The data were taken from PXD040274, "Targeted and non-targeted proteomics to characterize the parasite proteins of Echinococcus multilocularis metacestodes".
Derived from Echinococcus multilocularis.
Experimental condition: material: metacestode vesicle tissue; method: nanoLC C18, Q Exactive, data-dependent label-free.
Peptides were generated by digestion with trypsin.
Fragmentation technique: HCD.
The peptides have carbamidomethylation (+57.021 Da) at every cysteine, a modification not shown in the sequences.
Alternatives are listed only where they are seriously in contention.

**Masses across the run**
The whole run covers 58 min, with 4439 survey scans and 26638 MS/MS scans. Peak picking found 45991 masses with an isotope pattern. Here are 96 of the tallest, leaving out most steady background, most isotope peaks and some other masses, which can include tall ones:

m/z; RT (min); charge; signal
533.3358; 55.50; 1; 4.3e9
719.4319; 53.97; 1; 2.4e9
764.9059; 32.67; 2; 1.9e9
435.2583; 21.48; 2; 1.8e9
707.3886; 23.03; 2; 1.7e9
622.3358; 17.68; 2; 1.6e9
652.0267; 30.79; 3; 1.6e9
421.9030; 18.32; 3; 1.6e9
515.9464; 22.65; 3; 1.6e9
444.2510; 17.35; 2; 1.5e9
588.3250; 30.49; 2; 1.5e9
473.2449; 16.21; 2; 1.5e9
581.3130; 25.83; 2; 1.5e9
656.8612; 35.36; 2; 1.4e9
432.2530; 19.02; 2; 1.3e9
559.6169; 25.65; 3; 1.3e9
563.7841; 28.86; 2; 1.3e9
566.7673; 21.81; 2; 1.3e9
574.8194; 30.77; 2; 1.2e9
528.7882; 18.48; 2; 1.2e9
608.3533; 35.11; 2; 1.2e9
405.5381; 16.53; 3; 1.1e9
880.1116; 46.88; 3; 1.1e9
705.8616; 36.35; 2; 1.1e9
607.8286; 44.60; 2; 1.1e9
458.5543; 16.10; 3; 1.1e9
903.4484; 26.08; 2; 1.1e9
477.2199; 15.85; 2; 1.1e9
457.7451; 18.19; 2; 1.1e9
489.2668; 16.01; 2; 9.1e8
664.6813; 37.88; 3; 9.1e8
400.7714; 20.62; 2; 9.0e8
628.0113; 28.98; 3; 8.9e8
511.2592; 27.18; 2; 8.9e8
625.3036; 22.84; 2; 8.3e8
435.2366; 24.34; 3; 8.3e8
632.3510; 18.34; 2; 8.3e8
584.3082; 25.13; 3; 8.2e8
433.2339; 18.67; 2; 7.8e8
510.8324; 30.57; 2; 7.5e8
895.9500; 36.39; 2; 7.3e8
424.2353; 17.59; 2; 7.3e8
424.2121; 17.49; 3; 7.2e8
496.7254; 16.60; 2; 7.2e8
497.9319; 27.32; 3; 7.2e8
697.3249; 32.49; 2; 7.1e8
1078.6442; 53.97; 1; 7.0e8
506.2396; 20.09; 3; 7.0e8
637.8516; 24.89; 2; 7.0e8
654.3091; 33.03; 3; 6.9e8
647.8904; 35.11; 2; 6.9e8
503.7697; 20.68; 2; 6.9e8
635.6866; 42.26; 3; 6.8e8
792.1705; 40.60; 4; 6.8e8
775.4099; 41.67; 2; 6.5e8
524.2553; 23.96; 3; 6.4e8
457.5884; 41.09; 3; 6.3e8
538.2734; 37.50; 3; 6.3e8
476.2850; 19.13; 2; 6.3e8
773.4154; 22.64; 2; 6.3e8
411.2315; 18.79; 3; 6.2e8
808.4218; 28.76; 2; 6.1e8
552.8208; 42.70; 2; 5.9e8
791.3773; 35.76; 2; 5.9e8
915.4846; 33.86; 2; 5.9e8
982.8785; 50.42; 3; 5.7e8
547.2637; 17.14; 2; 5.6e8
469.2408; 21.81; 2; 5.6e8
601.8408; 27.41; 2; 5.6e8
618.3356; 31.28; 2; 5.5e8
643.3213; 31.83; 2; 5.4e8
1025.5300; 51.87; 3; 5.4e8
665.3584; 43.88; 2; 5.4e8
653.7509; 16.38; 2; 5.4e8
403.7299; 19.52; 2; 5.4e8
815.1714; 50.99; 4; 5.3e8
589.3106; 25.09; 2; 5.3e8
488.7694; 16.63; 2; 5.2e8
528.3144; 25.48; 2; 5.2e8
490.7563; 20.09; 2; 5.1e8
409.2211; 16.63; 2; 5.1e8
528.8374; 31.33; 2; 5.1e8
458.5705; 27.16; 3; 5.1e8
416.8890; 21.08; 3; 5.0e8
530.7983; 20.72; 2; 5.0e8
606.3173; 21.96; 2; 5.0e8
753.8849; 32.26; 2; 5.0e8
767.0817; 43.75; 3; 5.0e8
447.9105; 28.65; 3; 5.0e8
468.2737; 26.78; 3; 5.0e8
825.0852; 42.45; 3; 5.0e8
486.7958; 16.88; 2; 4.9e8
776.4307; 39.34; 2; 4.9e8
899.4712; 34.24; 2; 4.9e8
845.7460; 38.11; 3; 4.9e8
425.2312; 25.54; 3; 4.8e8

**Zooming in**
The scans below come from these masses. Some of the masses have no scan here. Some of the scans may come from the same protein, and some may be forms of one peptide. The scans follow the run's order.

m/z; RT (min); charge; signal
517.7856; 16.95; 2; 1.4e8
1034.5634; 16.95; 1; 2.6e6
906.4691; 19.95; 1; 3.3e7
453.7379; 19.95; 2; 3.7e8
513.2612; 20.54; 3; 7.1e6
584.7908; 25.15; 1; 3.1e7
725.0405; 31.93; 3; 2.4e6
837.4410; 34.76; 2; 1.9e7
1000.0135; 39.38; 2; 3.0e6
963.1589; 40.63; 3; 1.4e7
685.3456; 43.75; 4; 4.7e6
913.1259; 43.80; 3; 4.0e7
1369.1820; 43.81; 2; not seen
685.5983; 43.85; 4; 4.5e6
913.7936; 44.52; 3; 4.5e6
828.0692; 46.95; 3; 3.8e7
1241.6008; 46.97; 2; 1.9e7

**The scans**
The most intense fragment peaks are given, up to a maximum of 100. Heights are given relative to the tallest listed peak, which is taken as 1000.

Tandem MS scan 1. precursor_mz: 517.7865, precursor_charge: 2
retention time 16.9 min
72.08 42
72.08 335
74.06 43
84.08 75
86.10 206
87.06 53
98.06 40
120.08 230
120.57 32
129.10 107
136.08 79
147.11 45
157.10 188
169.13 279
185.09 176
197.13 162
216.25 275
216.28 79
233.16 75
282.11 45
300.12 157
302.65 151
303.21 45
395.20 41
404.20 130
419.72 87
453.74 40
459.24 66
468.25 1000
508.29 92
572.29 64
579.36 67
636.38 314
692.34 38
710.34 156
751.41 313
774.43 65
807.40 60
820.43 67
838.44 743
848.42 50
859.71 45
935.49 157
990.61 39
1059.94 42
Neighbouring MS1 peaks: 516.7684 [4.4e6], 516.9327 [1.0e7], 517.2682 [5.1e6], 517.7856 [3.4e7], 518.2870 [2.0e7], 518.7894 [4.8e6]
Plausible peptides:
  VPSDGYLRK (confidence 99%)
Assignments:
* 147.11 = y1
* 303.21 = y2
* 579.36 = y4
* 636.38 = y5
* 751.41 = y6
* 838.44 = y7
* 419.72 = y7²⁺
* 935.49 = y8
* 468.25 = y8²⁺
* 197.13 = b2
* 129.10 = y1-H2O
* 820.43 = y7-H2O
* 459.24 = y8-H2O²⁺
* 169.13 = a2
* 157.10 = internal-PS-CO
* 185.09 = internal-PS
* 282.11 = internal-PSD-H2O
* 300.12 = internal-PSD
* 72.08 = immonium V
* 84.08 = immonium K-NH3
* 86.10 = immonium L/I
* 136.08 = immonium Y

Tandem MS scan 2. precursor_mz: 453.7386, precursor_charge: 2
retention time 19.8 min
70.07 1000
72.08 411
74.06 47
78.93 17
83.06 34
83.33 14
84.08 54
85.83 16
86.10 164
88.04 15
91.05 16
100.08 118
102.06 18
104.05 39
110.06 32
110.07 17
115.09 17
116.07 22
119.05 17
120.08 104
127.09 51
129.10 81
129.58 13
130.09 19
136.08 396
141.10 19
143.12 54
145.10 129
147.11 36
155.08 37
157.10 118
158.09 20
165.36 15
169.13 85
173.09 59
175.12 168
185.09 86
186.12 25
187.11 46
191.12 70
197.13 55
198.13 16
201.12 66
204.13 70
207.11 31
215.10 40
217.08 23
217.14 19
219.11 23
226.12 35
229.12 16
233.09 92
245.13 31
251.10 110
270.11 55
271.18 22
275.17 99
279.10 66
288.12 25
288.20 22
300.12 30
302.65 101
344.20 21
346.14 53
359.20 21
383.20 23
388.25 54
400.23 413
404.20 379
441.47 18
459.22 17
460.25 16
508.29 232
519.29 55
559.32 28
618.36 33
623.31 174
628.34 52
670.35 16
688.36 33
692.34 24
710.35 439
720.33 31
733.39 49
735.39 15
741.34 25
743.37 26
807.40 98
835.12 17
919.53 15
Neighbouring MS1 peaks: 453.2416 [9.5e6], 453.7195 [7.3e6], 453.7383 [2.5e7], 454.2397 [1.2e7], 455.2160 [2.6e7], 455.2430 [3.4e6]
Relative to scan 1, this peptide measures about 128.10 Da lighter. Recurring here: scan 1's b2. Moved by the same mass: that scan's y2 to 175.12 (y1 here), y5 to 508.29 (y4 here), y6 to 623.31 (y5 here), y7 to 710.35 (y6 here), y8 to 807.40 (y7 here).
Plausible peptides:
  VPSDGYLR (confidence 99%)
Assignments:
* 175.12 = y1
* 288.20 = y2
* 508.29 = y4
* 623.31 = y5
* 710.35 = y6
* 807.40 = y7
* 404.20 = y7²⁺
* 197.13 = b2
* 158.09 = y1-NH3
* 271.18 = y2-NH3
* 692.34 = y6-H2O
* 169.13 = a2
* 157.10 = internal-PS-CO
* 185.09 = internal-PS
* 300.12 = internal-PSD
* 70.07 = immonium P
* 72.08 = immonium V
* 86.10 = immonium L/I
* 88.04 = immonium D
* 136.08 = immonium Y
Probably co-isolated: ATDVMLAGK (2+), giving y1 147.11, b2 173.09, y2 204.13, y3 275.17, b3 288.12, y4 388.25, y5 519.29, y6 618.36, y7 733.39

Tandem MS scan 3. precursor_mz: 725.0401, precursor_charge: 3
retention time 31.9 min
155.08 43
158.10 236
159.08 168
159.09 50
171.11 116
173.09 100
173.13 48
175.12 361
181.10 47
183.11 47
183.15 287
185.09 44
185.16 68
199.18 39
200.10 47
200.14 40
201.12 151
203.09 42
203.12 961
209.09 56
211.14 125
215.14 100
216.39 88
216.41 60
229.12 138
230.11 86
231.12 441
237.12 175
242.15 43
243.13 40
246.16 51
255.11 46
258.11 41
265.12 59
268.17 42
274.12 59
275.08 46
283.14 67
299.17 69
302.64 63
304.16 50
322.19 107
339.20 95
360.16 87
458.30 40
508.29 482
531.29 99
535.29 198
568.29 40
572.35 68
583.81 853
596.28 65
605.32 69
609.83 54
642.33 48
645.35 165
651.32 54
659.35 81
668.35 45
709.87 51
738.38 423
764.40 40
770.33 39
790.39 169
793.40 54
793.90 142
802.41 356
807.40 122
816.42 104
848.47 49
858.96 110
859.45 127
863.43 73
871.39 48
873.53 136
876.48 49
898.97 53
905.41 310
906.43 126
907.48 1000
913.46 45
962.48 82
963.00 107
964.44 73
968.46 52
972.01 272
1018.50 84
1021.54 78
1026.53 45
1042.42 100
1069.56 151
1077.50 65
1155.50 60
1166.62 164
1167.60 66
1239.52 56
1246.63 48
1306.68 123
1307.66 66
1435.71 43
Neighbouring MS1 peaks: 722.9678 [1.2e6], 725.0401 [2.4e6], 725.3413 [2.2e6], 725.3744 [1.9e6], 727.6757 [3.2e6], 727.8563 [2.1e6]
Relative to scan 2, the neutral mass is about 1266.64 Da heavier. The peaks in common include that scan's y1, y4 and y7.
Plausible peptides:
  MVEPIQGEAGVRVPSDGYLR (confidence 99%)
Assignments:
* 175.12 = y1
* 508.29 = y4
* 807.40 = y7
* 609.83 = y11²⁺
* 645.35 = y12²⁺
* 709.87 = y13²⁺
* 738.38 = y14²⁺
* 802.41 = y15²⁺
* 858.96 = y16²⁺
* 907.48 = y17²⁺
* 972.01 = y18²⁺
* 1021.54 = y19²⁺
* 231.12 = b2
* 360.16 = b3
* 793.40 = y15-H2O²⁺
* 793.90 = y15-NH3²⁺
* 898.97 = y17-NH3²⁺
* 963.00 = y18-H2O²⁺
* 203.12 = a2
* 183.15 = internal-PI-CO
* 185.09 = internal-PS
* 201.12 = internal-VE-CO
* 211.14 = internal-PI
* 229.12 = internal-VE
* 242.15 = internal-IQ
* 258.11 = internal-GEA
* 299.17 = internal-IQG
* 339.20 = internal-PIQ
* 859.45 = y16²⁺ iso1

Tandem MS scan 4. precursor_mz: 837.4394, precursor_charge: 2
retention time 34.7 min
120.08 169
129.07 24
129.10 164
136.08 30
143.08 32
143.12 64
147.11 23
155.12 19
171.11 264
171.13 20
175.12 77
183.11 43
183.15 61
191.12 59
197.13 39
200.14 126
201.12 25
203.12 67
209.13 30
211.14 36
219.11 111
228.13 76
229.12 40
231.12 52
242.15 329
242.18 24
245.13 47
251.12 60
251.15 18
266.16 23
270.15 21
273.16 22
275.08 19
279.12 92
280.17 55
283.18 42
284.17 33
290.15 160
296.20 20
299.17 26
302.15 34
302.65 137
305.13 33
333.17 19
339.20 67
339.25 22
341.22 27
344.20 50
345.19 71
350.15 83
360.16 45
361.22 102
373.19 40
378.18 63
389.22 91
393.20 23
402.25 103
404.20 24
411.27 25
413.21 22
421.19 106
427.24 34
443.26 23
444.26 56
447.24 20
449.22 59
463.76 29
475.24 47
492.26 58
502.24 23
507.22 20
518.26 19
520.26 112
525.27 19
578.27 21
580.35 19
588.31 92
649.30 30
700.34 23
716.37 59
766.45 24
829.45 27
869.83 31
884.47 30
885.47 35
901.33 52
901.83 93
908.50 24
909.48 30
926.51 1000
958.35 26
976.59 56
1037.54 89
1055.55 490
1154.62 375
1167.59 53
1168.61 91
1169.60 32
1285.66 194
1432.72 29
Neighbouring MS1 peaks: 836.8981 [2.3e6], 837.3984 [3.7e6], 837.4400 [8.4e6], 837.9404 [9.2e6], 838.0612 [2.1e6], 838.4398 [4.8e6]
Plausible peptides:
  VAAFMVEPIQGEAGVR (confidence 99%)
Assignments:
* 175.12 = y1
* 402.25 = y4
* 588.31 = y6
* 716.37 = y7
* 829.45 = y8
* 926.51 = y9
* 463.76 = y9²⁺
* 1055.55 = y10
* 1154.62 = y11
* 1285.66 = y12
* 1432.72 = y13
* 171.11 = b2
* 242.15 = b3
* 389.22 = b4
* 520.26 = b5
* 908.50 = y9-H2O
* 909.48 = y9-NH3
* 1037.54 = y10-H2O
* 143.12 = a2
* 361.22 = a4
* 492.26 = a5
* 129.07 = internal-AG
* 143.08 = internal-AA
* 183.15 = internal-PI-CO
* 191.12 = internal-AF-CO
* 201.12 = internal-VE-CO
* 203.12 = internal-MV-CO
* 211.14 = internal-PI
* 219.11 = internal-AF
* 228.13 = internal-AGV
* 229.12 = internal-VE
* 231.12 = internal-MV
* 251.12 = internal-FM-CO
* 279.12 = internal-FM
* 290.15 = internal-AAF
* 299.17 = internal-IQG
* 339.20 = internal-PIQ
* 350.15 = internal-AFM
* 360.16 = internal-MVE
* 378.18 = internal-FMV
* 449.22 = internal-AFMV
* 507.22 = internal-FMVE
* 525.27 = internal-PIQGE
* 120.08 = immonium F

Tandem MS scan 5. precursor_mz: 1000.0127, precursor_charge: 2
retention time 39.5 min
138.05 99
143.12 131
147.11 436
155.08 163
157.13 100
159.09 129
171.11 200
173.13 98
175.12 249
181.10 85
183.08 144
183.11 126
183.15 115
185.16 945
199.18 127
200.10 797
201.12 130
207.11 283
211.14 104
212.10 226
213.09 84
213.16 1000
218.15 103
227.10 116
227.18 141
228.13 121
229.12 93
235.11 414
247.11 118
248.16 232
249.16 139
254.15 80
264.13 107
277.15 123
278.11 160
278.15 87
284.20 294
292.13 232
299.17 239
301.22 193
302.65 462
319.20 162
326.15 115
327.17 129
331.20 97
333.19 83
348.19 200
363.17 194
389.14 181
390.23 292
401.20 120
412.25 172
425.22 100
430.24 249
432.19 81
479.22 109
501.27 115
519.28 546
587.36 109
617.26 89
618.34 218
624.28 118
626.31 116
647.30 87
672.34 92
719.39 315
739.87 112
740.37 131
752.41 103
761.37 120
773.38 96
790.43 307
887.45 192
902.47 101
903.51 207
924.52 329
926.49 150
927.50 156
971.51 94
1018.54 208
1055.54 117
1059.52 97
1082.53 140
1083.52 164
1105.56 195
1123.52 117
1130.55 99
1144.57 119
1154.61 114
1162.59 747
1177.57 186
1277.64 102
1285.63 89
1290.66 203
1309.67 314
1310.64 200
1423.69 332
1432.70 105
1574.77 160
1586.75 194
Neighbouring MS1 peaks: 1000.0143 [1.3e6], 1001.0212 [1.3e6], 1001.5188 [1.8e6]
Plausible peptides:
  LVAQYNFGSDLATVEAATK picked at isotope +1 (confidence 90%)
Assignments:
* 147.11 = y1
* 248.16 = y2
* 319.20 = y3
* 390.23 = y4
* 519.28 = y5
* 618.34 = y6
* 719.39 = y7
* 790.43 = y8
* 903.51 = y9
* 1018.54 = y10
* 1105.56 = y11
* 1162.59 = y12
* 1309.67 = y13
* 1423.69 = y14
* 1586.75 = y15
* 213.16 = b2
* 284.20 = b3
* 412.25 = b4
* 501.27 = y5-H2O
* 1144.57 = y12-H2O
* 672.34 = b6-NH3
* 185.16 = a2
* 292.13 = internal-FGS
* 299.17 = internal-VAQ
* 363.17 = internal-AQY
* 401.20 = internal-DLAT

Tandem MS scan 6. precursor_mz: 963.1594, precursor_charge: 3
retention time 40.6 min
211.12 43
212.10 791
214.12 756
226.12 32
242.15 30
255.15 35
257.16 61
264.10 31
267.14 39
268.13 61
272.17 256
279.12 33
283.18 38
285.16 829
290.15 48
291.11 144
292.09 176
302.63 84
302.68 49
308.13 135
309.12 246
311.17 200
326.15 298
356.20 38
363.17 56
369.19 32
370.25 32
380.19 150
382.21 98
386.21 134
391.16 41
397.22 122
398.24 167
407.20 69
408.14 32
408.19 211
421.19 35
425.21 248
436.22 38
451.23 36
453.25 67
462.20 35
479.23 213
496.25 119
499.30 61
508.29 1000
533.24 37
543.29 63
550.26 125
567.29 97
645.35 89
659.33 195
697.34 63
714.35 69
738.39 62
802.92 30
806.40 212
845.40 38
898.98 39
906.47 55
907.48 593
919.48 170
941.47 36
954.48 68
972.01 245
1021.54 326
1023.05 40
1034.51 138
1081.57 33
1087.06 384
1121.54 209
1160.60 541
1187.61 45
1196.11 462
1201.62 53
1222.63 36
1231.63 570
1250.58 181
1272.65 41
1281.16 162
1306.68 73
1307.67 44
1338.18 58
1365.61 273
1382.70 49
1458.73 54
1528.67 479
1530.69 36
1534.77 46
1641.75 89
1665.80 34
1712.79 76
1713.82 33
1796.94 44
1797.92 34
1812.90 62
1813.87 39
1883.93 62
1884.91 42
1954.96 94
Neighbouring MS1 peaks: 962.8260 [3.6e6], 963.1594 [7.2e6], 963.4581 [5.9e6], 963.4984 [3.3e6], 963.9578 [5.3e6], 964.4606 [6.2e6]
Plausible peptides:
  NPNVAAFMVEPIQGEAGVRVPSDGYLR picked at isotope +1 (confidence 99%)
Assignments:
* 508.29 = y4
* 906.47 = y8
* 645.35 = y12²⁺
* 738.39 = y14²⁺
* 907.48 = y17²⁺
* 972.01 = y18²⁺
* 1021.54 = y19²⁺
* 1087.06 = y20²⁺
* 1160.60 = y21²⁺
* 1196.11 = y22²⁺
* 1231.63 = y23²⁺
* 1281.16 = y24²⁺
* 1338.18 = y25²⁺
* 212.10 = b2
* 326.15 = b3
* 425.21 = b4
* 496.25 = b5
* 567.29 = b6
* 714.35 = b7
* 845.40 = b8
* 1201.62 = y11-NH3
* 1458.73 = y14-NH3
* 1796.94 = y17-NH3
* 1187.61 = y22-NH3²⁺
* 1222.63 = y23-H2O²⁺
* 308.13 = b3-H2O
* 309.12 = b3-NH3
* 407.20 = b4-H2O
* 408.19 = b4-NH3
* 479.23 = b5-NH3
* 550.26 = b6-NH3
* 697.34 = b7-NH3
* 397.22 = a4
* 214.12 = internal-NV
* 242.15 = internal-IQ
* 279.12 = internal-FM
* 285.16 = internal-NVA
* 290.15 = internal-AAF
* 311.17 = internal-PNV
* 356.20 = internal-NVAA
* 382.21 = internal-PNVA
* 421.19 = internal-AAFM
* 453.25 = internal-PNVAA

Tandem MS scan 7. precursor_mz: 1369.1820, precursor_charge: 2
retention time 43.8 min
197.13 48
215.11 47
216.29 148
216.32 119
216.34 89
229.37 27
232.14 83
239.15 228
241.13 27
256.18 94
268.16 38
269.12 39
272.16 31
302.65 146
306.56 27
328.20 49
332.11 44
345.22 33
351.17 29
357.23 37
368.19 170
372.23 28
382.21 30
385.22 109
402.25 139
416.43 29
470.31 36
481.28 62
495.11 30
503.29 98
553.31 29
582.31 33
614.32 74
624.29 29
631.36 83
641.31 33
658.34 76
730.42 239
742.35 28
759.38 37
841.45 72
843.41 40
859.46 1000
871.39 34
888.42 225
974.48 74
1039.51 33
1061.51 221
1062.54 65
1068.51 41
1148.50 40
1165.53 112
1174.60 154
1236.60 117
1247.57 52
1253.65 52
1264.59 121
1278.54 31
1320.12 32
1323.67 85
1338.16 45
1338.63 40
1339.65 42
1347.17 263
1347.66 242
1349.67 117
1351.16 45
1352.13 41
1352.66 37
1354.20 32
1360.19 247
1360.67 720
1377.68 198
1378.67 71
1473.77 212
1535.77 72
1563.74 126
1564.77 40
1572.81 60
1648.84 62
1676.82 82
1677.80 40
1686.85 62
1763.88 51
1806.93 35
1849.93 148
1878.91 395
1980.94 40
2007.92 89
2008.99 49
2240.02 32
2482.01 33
Plausible peptides:
  VRELCTEYNVLWISDEVQTGLGR (confidence 99%)
Assignments:
* 232.14 = y2
* 345.22 = y3
* 402.25 = y4
* 503.29 = y5
* 631.36 = y6
* 730.42 = y7
* 859.46 = y8
* 974.48 = y9
* 1061.51 = y10
* 1174.60 = y11
* 1360.67 = y12
* 1473.77 = y13
* 1572.81 = y14
* 1686.85 = y15
* 1849.93 = y16
* 256.18 = b2
* 385.22 = b3
* 658.34 = b5
* 759.38 = b6
* 888.42 = b7
* 1165.53 = b9
* 1264.59 = b10
* 1377.68 = b11
* 1563.74 = b12
* 1676.82 = b13
* 1763.88 = b14
* 1878.91 = b15
* 2007.92 = b16
* 215.11 = y2-NH3
* 328.20 = y3-NH3
* 614.32 = y6-NH3
* 841.45 = y8-H2O
* 239.15 = b2-NH3
* 368.19 = b3-NH3
* 481.28 = b4-NH3
* 641.31 = b5-NH3
* 742.35 = b6-NH3
* 871.39 = b7-NH3
* 1148.50 = b9-NH3
* 1247.57 = b10-NH3
* 357.23 = a3
* 1236.60 = a10
* 1535.77 = a12
* 1648.84 = a13
* 1360.19 = prec-H2O²⁺
* 272.16 = internal-TGL
* 332.11 = internal-SDE

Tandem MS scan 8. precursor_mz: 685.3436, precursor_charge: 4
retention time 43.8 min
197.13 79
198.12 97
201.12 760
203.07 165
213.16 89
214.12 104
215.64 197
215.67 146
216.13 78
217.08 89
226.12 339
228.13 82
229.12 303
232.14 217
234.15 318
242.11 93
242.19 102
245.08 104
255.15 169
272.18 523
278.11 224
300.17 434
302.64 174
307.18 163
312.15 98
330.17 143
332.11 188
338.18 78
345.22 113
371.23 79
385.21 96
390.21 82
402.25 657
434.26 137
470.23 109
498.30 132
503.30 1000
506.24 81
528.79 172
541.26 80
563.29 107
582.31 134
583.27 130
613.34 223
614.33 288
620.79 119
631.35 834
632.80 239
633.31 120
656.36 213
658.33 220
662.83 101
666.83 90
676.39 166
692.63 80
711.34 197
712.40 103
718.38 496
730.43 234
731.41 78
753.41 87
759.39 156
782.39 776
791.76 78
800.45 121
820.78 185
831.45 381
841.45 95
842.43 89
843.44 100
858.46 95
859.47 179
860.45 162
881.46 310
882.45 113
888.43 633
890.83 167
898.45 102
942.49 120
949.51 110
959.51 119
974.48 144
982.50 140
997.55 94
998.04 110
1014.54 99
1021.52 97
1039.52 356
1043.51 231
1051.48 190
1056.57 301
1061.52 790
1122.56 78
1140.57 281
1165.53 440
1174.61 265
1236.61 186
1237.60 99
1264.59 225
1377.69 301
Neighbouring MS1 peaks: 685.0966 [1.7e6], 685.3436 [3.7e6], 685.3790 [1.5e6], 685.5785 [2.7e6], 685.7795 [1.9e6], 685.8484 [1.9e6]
Plausible peptides:
  VRELCTEYNVLWISDEVQTGLGR picked at isotope +1 (confidence 99%)
Assignments:
* 232.14 = y2
* 345.22 = y3
* 402.25 = y4
* 503.30 = y5
* 631.35 = y6
* 730.43 = y7
* 859.47 = y8
* 974.48 = y9
* 1061.52 = y10
* 1174.61 = y11
* 385.21 = b3
* 498.30 = b4
* 658.33 = b5
* 759.39 = b6
* 888.43 = b7
* 1051.48 = b8
* 1165.53 = b9
* 583.27 = b9²⁺
* 1264.59 = b10
* 632.80 = b10²⁺
* 1377.69 = b11
* 782.39 = b12²⁺
* 882.45 = b14²⁺
* 613.34 = y6-H2O
* 614.33 = y6-NH3
* 307.18 = y6-H2O²⁺
* 712.40 = y7-H2O
* 841.45 = y8-H2O
* 842.43 = y8-NH3
* 1043.51 = y10-H2O
* 1236.61 = a10
* 201.12 = internal-IS
* 203.07 = internal-SD
* 213.16 = internal-VL
* 214.12 = internal-NV
* 217.08 = internal-DE-CO
* 228.13 = internal-VQ
* 229.12 = internal-EV
* 245.08 = internal-DE
* 272.18 = internal-LW-CO
* 278.11 = internal-YN
* 300.17 = internal-LW
* 332.11 = internal-SDE
* 843.44 = y8-NH3 iso1

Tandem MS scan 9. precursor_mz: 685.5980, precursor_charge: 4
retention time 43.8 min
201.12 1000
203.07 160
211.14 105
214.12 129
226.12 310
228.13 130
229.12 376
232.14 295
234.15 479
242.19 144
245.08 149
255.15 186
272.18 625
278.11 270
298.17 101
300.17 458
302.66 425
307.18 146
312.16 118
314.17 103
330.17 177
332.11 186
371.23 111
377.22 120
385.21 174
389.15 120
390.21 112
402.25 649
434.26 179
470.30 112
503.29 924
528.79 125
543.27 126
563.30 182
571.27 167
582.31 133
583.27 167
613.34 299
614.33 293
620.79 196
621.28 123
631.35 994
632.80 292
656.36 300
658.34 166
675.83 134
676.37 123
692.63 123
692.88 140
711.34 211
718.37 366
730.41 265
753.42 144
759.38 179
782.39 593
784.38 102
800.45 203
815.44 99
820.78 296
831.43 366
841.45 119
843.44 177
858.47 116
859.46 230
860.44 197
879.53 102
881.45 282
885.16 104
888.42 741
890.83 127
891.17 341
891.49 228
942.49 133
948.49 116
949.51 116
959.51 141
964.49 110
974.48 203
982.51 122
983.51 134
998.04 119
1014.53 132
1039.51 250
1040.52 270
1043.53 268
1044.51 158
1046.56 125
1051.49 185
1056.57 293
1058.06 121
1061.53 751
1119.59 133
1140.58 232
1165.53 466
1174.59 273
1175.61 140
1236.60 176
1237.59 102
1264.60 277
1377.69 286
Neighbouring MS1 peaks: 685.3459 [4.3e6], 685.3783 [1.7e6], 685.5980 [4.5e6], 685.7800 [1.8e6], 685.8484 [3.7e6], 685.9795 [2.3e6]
Plausible peptides:
  VRELCTEYNVLWISDEVQTGLGR picked at isotope +2 (confidence 99%)
Assignments:
* 232.14 = y2
* 402.25 = y4
* 503.29 = y5
* 631.35 = y6
* 730.41 = y7
* 859.46 = y8
* 974.48 = y9
* 1061.53 = y10
* 1174.59 = y11
* 1040.52 = y18²⁺
* 385.21 = b3
* 658.34 = b5
* 759.38 = b6
* 888.42 = b7
* 1051.49 = b8
* 1165.53 = b9
* 583.27 = b9²⁺
* 1264.60 = b10
* 632.80 = b10²⁺
* 1377.69 = b11
* 782.39 = b12²⁺
* 613.34 = y6-H2O
* 614.33 = y6-NH3
* 307.18 = y6-H2O²⁺
* 841.45 = y8-H2O
* 1044.51 = y10-NH3
* 1236.60 = a10
* 228.13 = internal-GLG
* 332.11 = internal-SDE

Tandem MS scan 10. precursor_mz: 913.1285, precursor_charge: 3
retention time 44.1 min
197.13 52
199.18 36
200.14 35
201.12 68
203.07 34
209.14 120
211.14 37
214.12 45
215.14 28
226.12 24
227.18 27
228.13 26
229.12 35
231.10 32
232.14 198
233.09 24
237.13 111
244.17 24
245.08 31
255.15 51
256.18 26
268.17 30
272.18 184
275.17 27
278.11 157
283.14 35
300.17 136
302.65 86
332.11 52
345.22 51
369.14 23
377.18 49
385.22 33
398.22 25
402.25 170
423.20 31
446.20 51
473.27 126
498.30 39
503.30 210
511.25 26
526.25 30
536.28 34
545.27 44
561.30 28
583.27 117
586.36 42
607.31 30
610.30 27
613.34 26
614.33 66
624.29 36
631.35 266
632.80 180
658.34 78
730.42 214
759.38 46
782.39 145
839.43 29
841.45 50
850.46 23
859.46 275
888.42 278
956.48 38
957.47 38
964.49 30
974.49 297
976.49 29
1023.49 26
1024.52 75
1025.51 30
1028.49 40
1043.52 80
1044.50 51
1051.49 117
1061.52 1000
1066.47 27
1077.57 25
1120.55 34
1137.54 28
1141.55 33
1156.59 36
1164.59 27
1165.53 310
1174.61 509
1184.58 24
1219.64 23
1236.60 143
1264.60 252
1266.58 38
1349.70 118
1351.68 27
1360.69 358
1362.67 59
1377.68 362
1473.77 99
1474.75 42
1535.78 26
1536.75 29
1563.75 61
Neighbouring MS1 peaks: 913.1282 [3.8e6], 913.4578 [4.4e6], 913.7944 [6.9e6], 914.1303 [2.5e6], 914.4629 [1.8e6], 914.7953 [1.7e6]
The same neutral mass as scan 7, in a different charge state and at about the same time. Shared peaks include scan 7's y6, y7, y8, y9, y10, y11, y12 and y13.
Plausible peptides:
  VRELCTEYNVLWISDEVQTGLGR (confidence 99%)
Assignments:
* 232.14 = y2
* 345.22 = y3
* 402.25 = y4
* 503.30 = y5
* 631.35 = y6
* 730.42 = y7
* 859.46 = y8
* 974.49 = y9
* 1061.52 = y10
* 1174.61 = y11
* 1360.69 = y12
* 1473.77 = y13
* 256.18 = b2
* 385.22 = b3
* 498.30 = b4
* 658.34 = b5
* 759.38 = b6
* 888.42 = b7
* 1051.49 = b8
* 526.25 = b8²⁺
* 1165.53 = b9
* 583.27 = b9²⁺
* 1264.60 = b10
* 632.80 = b10²⁺
* 1377.68 = b11
* 1563.75 = b12
* 782.39 = b12²⁺
* 613.34 = y6-H2O
* 614.33 = y6-NH3
* 841.45 = y8-H2O
* 956.48 = y9-H2O
* 957.47 = y9-NH3
* 1043.52 = y10-H2O
* 1044.50 = y10-NH3
* 1156.59 = y11-H2O
* 624.29 = b10-NH3²⁺
* 1023.49 = a8
* 1137.54 = a9
* 1236.60 = a10
* 1349.70 = a11
* 1535.78 = a12
* 200.14 = internal-VQ-CO
* 201.12 = internal-IS
* 203.07 = internal-SD
* 214.12 = internal-NV
* 228.13 = internal-VQ
* 229.12 = internal-EV
* 231.10 = internal-TE
* 245.08 = internal-DE
* 272.18 = internal-LW-CO
* 278.11 = internal-YN
* 300.17 = internal-LW
* 332.11 = internal-SDE
* 377.18 = internal-YNV

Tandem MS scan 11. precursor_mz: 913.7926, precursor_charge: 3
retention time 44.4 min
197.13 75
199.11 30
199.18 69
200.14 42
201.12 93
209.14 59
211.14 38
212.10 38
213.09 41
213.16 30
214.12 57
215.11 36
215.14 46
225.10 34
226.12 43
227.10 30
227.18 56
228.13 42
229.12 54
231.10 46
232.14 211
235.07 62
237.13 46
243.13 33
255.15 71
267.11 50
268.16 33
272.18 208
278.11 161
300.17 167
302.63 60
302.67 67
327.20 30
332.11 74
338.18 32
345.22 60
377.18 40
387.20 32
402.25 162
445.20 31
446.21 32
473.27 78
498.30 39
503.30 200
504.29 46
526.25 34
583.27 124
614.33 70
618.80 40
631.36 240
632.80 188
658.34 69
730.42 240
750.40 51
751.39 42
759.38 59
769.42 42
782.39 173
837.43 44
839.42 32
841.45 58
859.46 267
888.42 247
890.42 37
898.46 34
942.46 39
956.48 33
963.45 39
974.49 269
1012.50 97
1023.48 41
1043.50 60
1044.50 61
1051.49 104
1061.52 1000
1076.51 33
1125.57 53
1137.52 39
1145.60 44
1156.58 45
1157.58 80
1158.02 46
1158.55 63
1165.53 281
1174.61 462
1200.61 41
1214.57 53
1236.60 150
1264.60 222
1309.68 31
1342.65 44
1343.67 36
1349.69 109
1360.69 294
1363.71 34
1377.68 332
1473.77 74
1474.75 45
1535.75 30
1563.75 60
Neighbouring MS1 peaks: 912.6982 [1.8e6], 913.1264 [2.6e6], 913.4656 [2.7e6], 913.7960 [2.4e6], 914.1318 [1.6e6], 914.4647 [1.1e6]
Plausible peptides:
  VRELCTEYNVLWISDEVQTGLGR picked at isotope +2 (confidence 99%)
Assignments:
* 232.14 = y2
* 345.22 = y3
* 402.25 = y4
* 503.30 = y5
* 631.36 = y6
* 730.42 = y7
* 859.46 = y8
* 974.49 = y9
* 1061.52 = y10
* 1174.61 = y11
* 1360.69 = y12
* 1473.77 = y13
* 498.30 = b4
* 658.34 = b5
* 759.38 = b6
* 888.42 = b7
* 1051.49 = b8
* 526.25 = b8²⁺
* 1165.53 = b9
* 583.27 = b9²⁺
* 1264.60 = b10
* 632.80 = b10²⁺
* 1377.68 = b11
* 1563.75 = b12
* 782.39 = b12²⁺
* 215.11 = y2-NH3
* 614.33 = y6-NH3
* 841.45 = y8-H2O
* 956.48 = y9-H2O
* 1043.50 = y10-H2O
* 1044.50 = y10-NH3
* 1156.58 = y11-H2O
* 1157.58 = y11-NH3
* 1343.67 = y12-NH3
* 1236.60 = a10
* 1349.69 = a11
* 200.14 = internal-VQ-CO
* 201.12 = internal-IS
* 213.09 = internal-TE-H2O
* 213.16 = internal-VL
* 214.12 = internal-NV
* 215.14 = internal-EL-CO
* 228.13 = internal-VQ
* 229.12 = internal-EV
* 231.10 = internal-TE
* 243.13 = internal-EL
* 272.18 = internal-LW-CO
* 278.11 = internal-YN
* 300.17 = internal-LW
* 327.20 = internal-NVL
* 332.11 = internal-SDE
* 377.18 = internal-YNV

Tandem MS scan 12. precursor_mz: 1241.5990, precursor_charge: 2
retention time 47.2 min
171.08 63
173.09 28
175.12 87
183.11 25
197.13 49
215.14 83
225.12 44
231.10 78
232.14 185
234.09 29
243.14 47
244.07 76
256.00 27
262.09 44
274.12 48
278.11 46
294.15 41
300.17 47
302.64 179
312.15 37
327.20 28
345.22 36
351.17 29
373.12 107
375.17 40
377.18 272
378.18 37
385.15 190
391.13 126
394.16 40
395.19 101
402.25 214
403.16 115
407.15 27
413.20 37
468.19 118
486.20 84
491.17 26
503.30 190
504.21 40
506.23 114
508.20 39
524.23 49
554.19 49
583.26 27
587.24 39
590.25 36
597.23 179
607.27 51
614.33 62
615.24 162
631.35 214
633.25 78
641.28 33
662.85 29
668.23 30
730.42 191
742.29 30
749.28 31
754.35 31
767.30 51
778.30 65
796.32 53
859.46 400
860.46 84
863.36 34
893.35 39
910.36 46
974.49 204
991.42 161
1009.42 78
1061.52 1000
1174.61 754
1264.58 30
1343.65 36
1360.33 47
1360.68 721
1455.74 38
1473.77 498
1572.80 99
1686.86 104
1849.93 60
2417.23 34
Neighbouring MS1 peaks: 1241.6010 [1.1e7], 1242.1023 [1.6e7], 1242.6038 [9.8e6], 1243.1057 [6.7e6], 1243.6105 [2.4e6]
Relative to scan 7, the neutral mass is about 255.17 Da lighter. The peaks in common include that scan's y8, y9, y10, y11, y12, y13, y15 and y16. Moved by the same mass: scan 7's b5 to 403.16 (b3 here), b6 to 504.21 (b4 here), b7 to 633.25 (b5 here), b9 to 910.36 (b7 here).
Plausible peptides:
  ELCTEYNVLWISDEVQTGLGR (confidence 99%)
Assignments:
* 175.12 = y1
* 232.14 = y2
* 345.22 = y3
* 402.25 = y4
* 503.30 = y5
* 631.35 = y6
* 730.42 = y7
* 859.46 = y8
* 974.49 = y9
* 1061.52 = y10
* 1174.61 = y11
* 1360.68 = y12
* 1473.77 = y13
* 1686.86 = y15
* 1849.93 = y16
* 243.14 = b2
* 403.16 = b3
* 504.21 = b4
* 633.25 = b5
* 796.32 = b6
* 910.36 = b7
* 614.33 = y6-NH3
* 1343.65 = y12-NH3
* 225.12 = b2-H2O
* 385.15 = b3-H2O
* 486.20 = b4-H2O
* 615.24 = b5-H2O
* 778.30 = b6-H2O
* 991.42 = b8-H2O
* 215.14 = a2
* 375.17 = a3
* 231.10 = internal-TE
* 234.09 = internal-CT-CO
* 244.07 = internal-CT-H2O
* 262.09 = internal-CT
* 274.12 = internal-LC
* 278.11 = internal-YN
* 300.17 = internal-LW
* 327.20 = internal-NVL
* 373.12 = internal-CTE-H2O
* 377.18 = internal-YNV
* 391.13 = internal-CTE
* 394.16 = internal-TEY
* 407.15 = internal-EYN
* 506.23 = internal-EYNV
* 554.19 = internal-CTEY

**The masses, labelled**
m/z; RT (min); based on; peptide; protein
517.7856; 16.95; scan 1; VPSDGYLRK; Ornithine aminotransferase (U6I0U1)
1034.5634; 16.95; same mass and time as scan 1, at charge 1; VPSDGYLRK; Ornithine aminotransferase (U6I0U1)
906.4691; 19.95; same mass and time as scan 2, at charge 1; VPSDGYLR; Ornithine aminotransferase (U6I0U1)
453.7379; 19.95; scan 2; VPSDGYLR; Ornithine aminotransferase (U6I0U1)
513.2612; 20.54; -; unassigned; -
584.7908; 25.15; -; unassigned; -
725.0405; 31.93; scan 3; MVEPIQGEAGVRVPSDGYLR; Ornithine aminotransferase (U6I0U1)
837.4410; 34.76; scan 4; VAAFMVEPIQGEAGVR; Ornithine aminotransferase (U6I0U1)
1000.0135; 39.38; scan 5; LVAQYNFGSDLATVEAATK picked at isotope +1; Spectrin beta chain (A0A068YF82)
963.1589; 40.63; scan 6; NPNVAAFMVEPIQGEAGVRVPSDGYLR picked at isotope +1; Ornithine aminotransferase (U6I0U1)
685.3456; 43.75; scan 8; VRELCTEYNVLWISDEVQTGLGR picked at isotope +1; Ornithine aminotransferase (U6I0U1)
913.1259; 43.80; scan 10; VRELCTEYNVLWISDEVQTGLGR; Ornithine aminotransferase (U6I0U1)
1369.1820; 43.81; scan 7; VRELCTEYNVLWISDEVQTGLGR; Ornithine aminotransferase (U6I0U1)
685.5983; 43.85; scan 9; VRELCTEYNVLWISDEVQTGLGR picked at isotope +2; Ornithine aminotransferase (U6I0U1)
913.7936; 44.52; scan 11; VRELCTEYNVLWISDEVQTGLGR picked at isotope +2; Ornithine aminotransferase (U6I0U1)
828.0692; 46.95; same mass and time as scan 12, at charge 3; ELCTEYNVLWISDEVQTGLGR; Ornithine aminotransferase (U6I0U1)
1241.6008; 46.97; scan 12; ELCTEYNVLWISDEVQTGLGR; Ornithine aminotransferase (U6I0U1)

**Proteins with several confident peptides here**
- Scans 1, 2, 3, 4, 6, 7, 8, 9, 10, 11 and 12: 7 peptides of Ornithine aminotransferase (EmuJ_001032200, U6I0U1). These scans cover residues 193-243 of its 412 residues.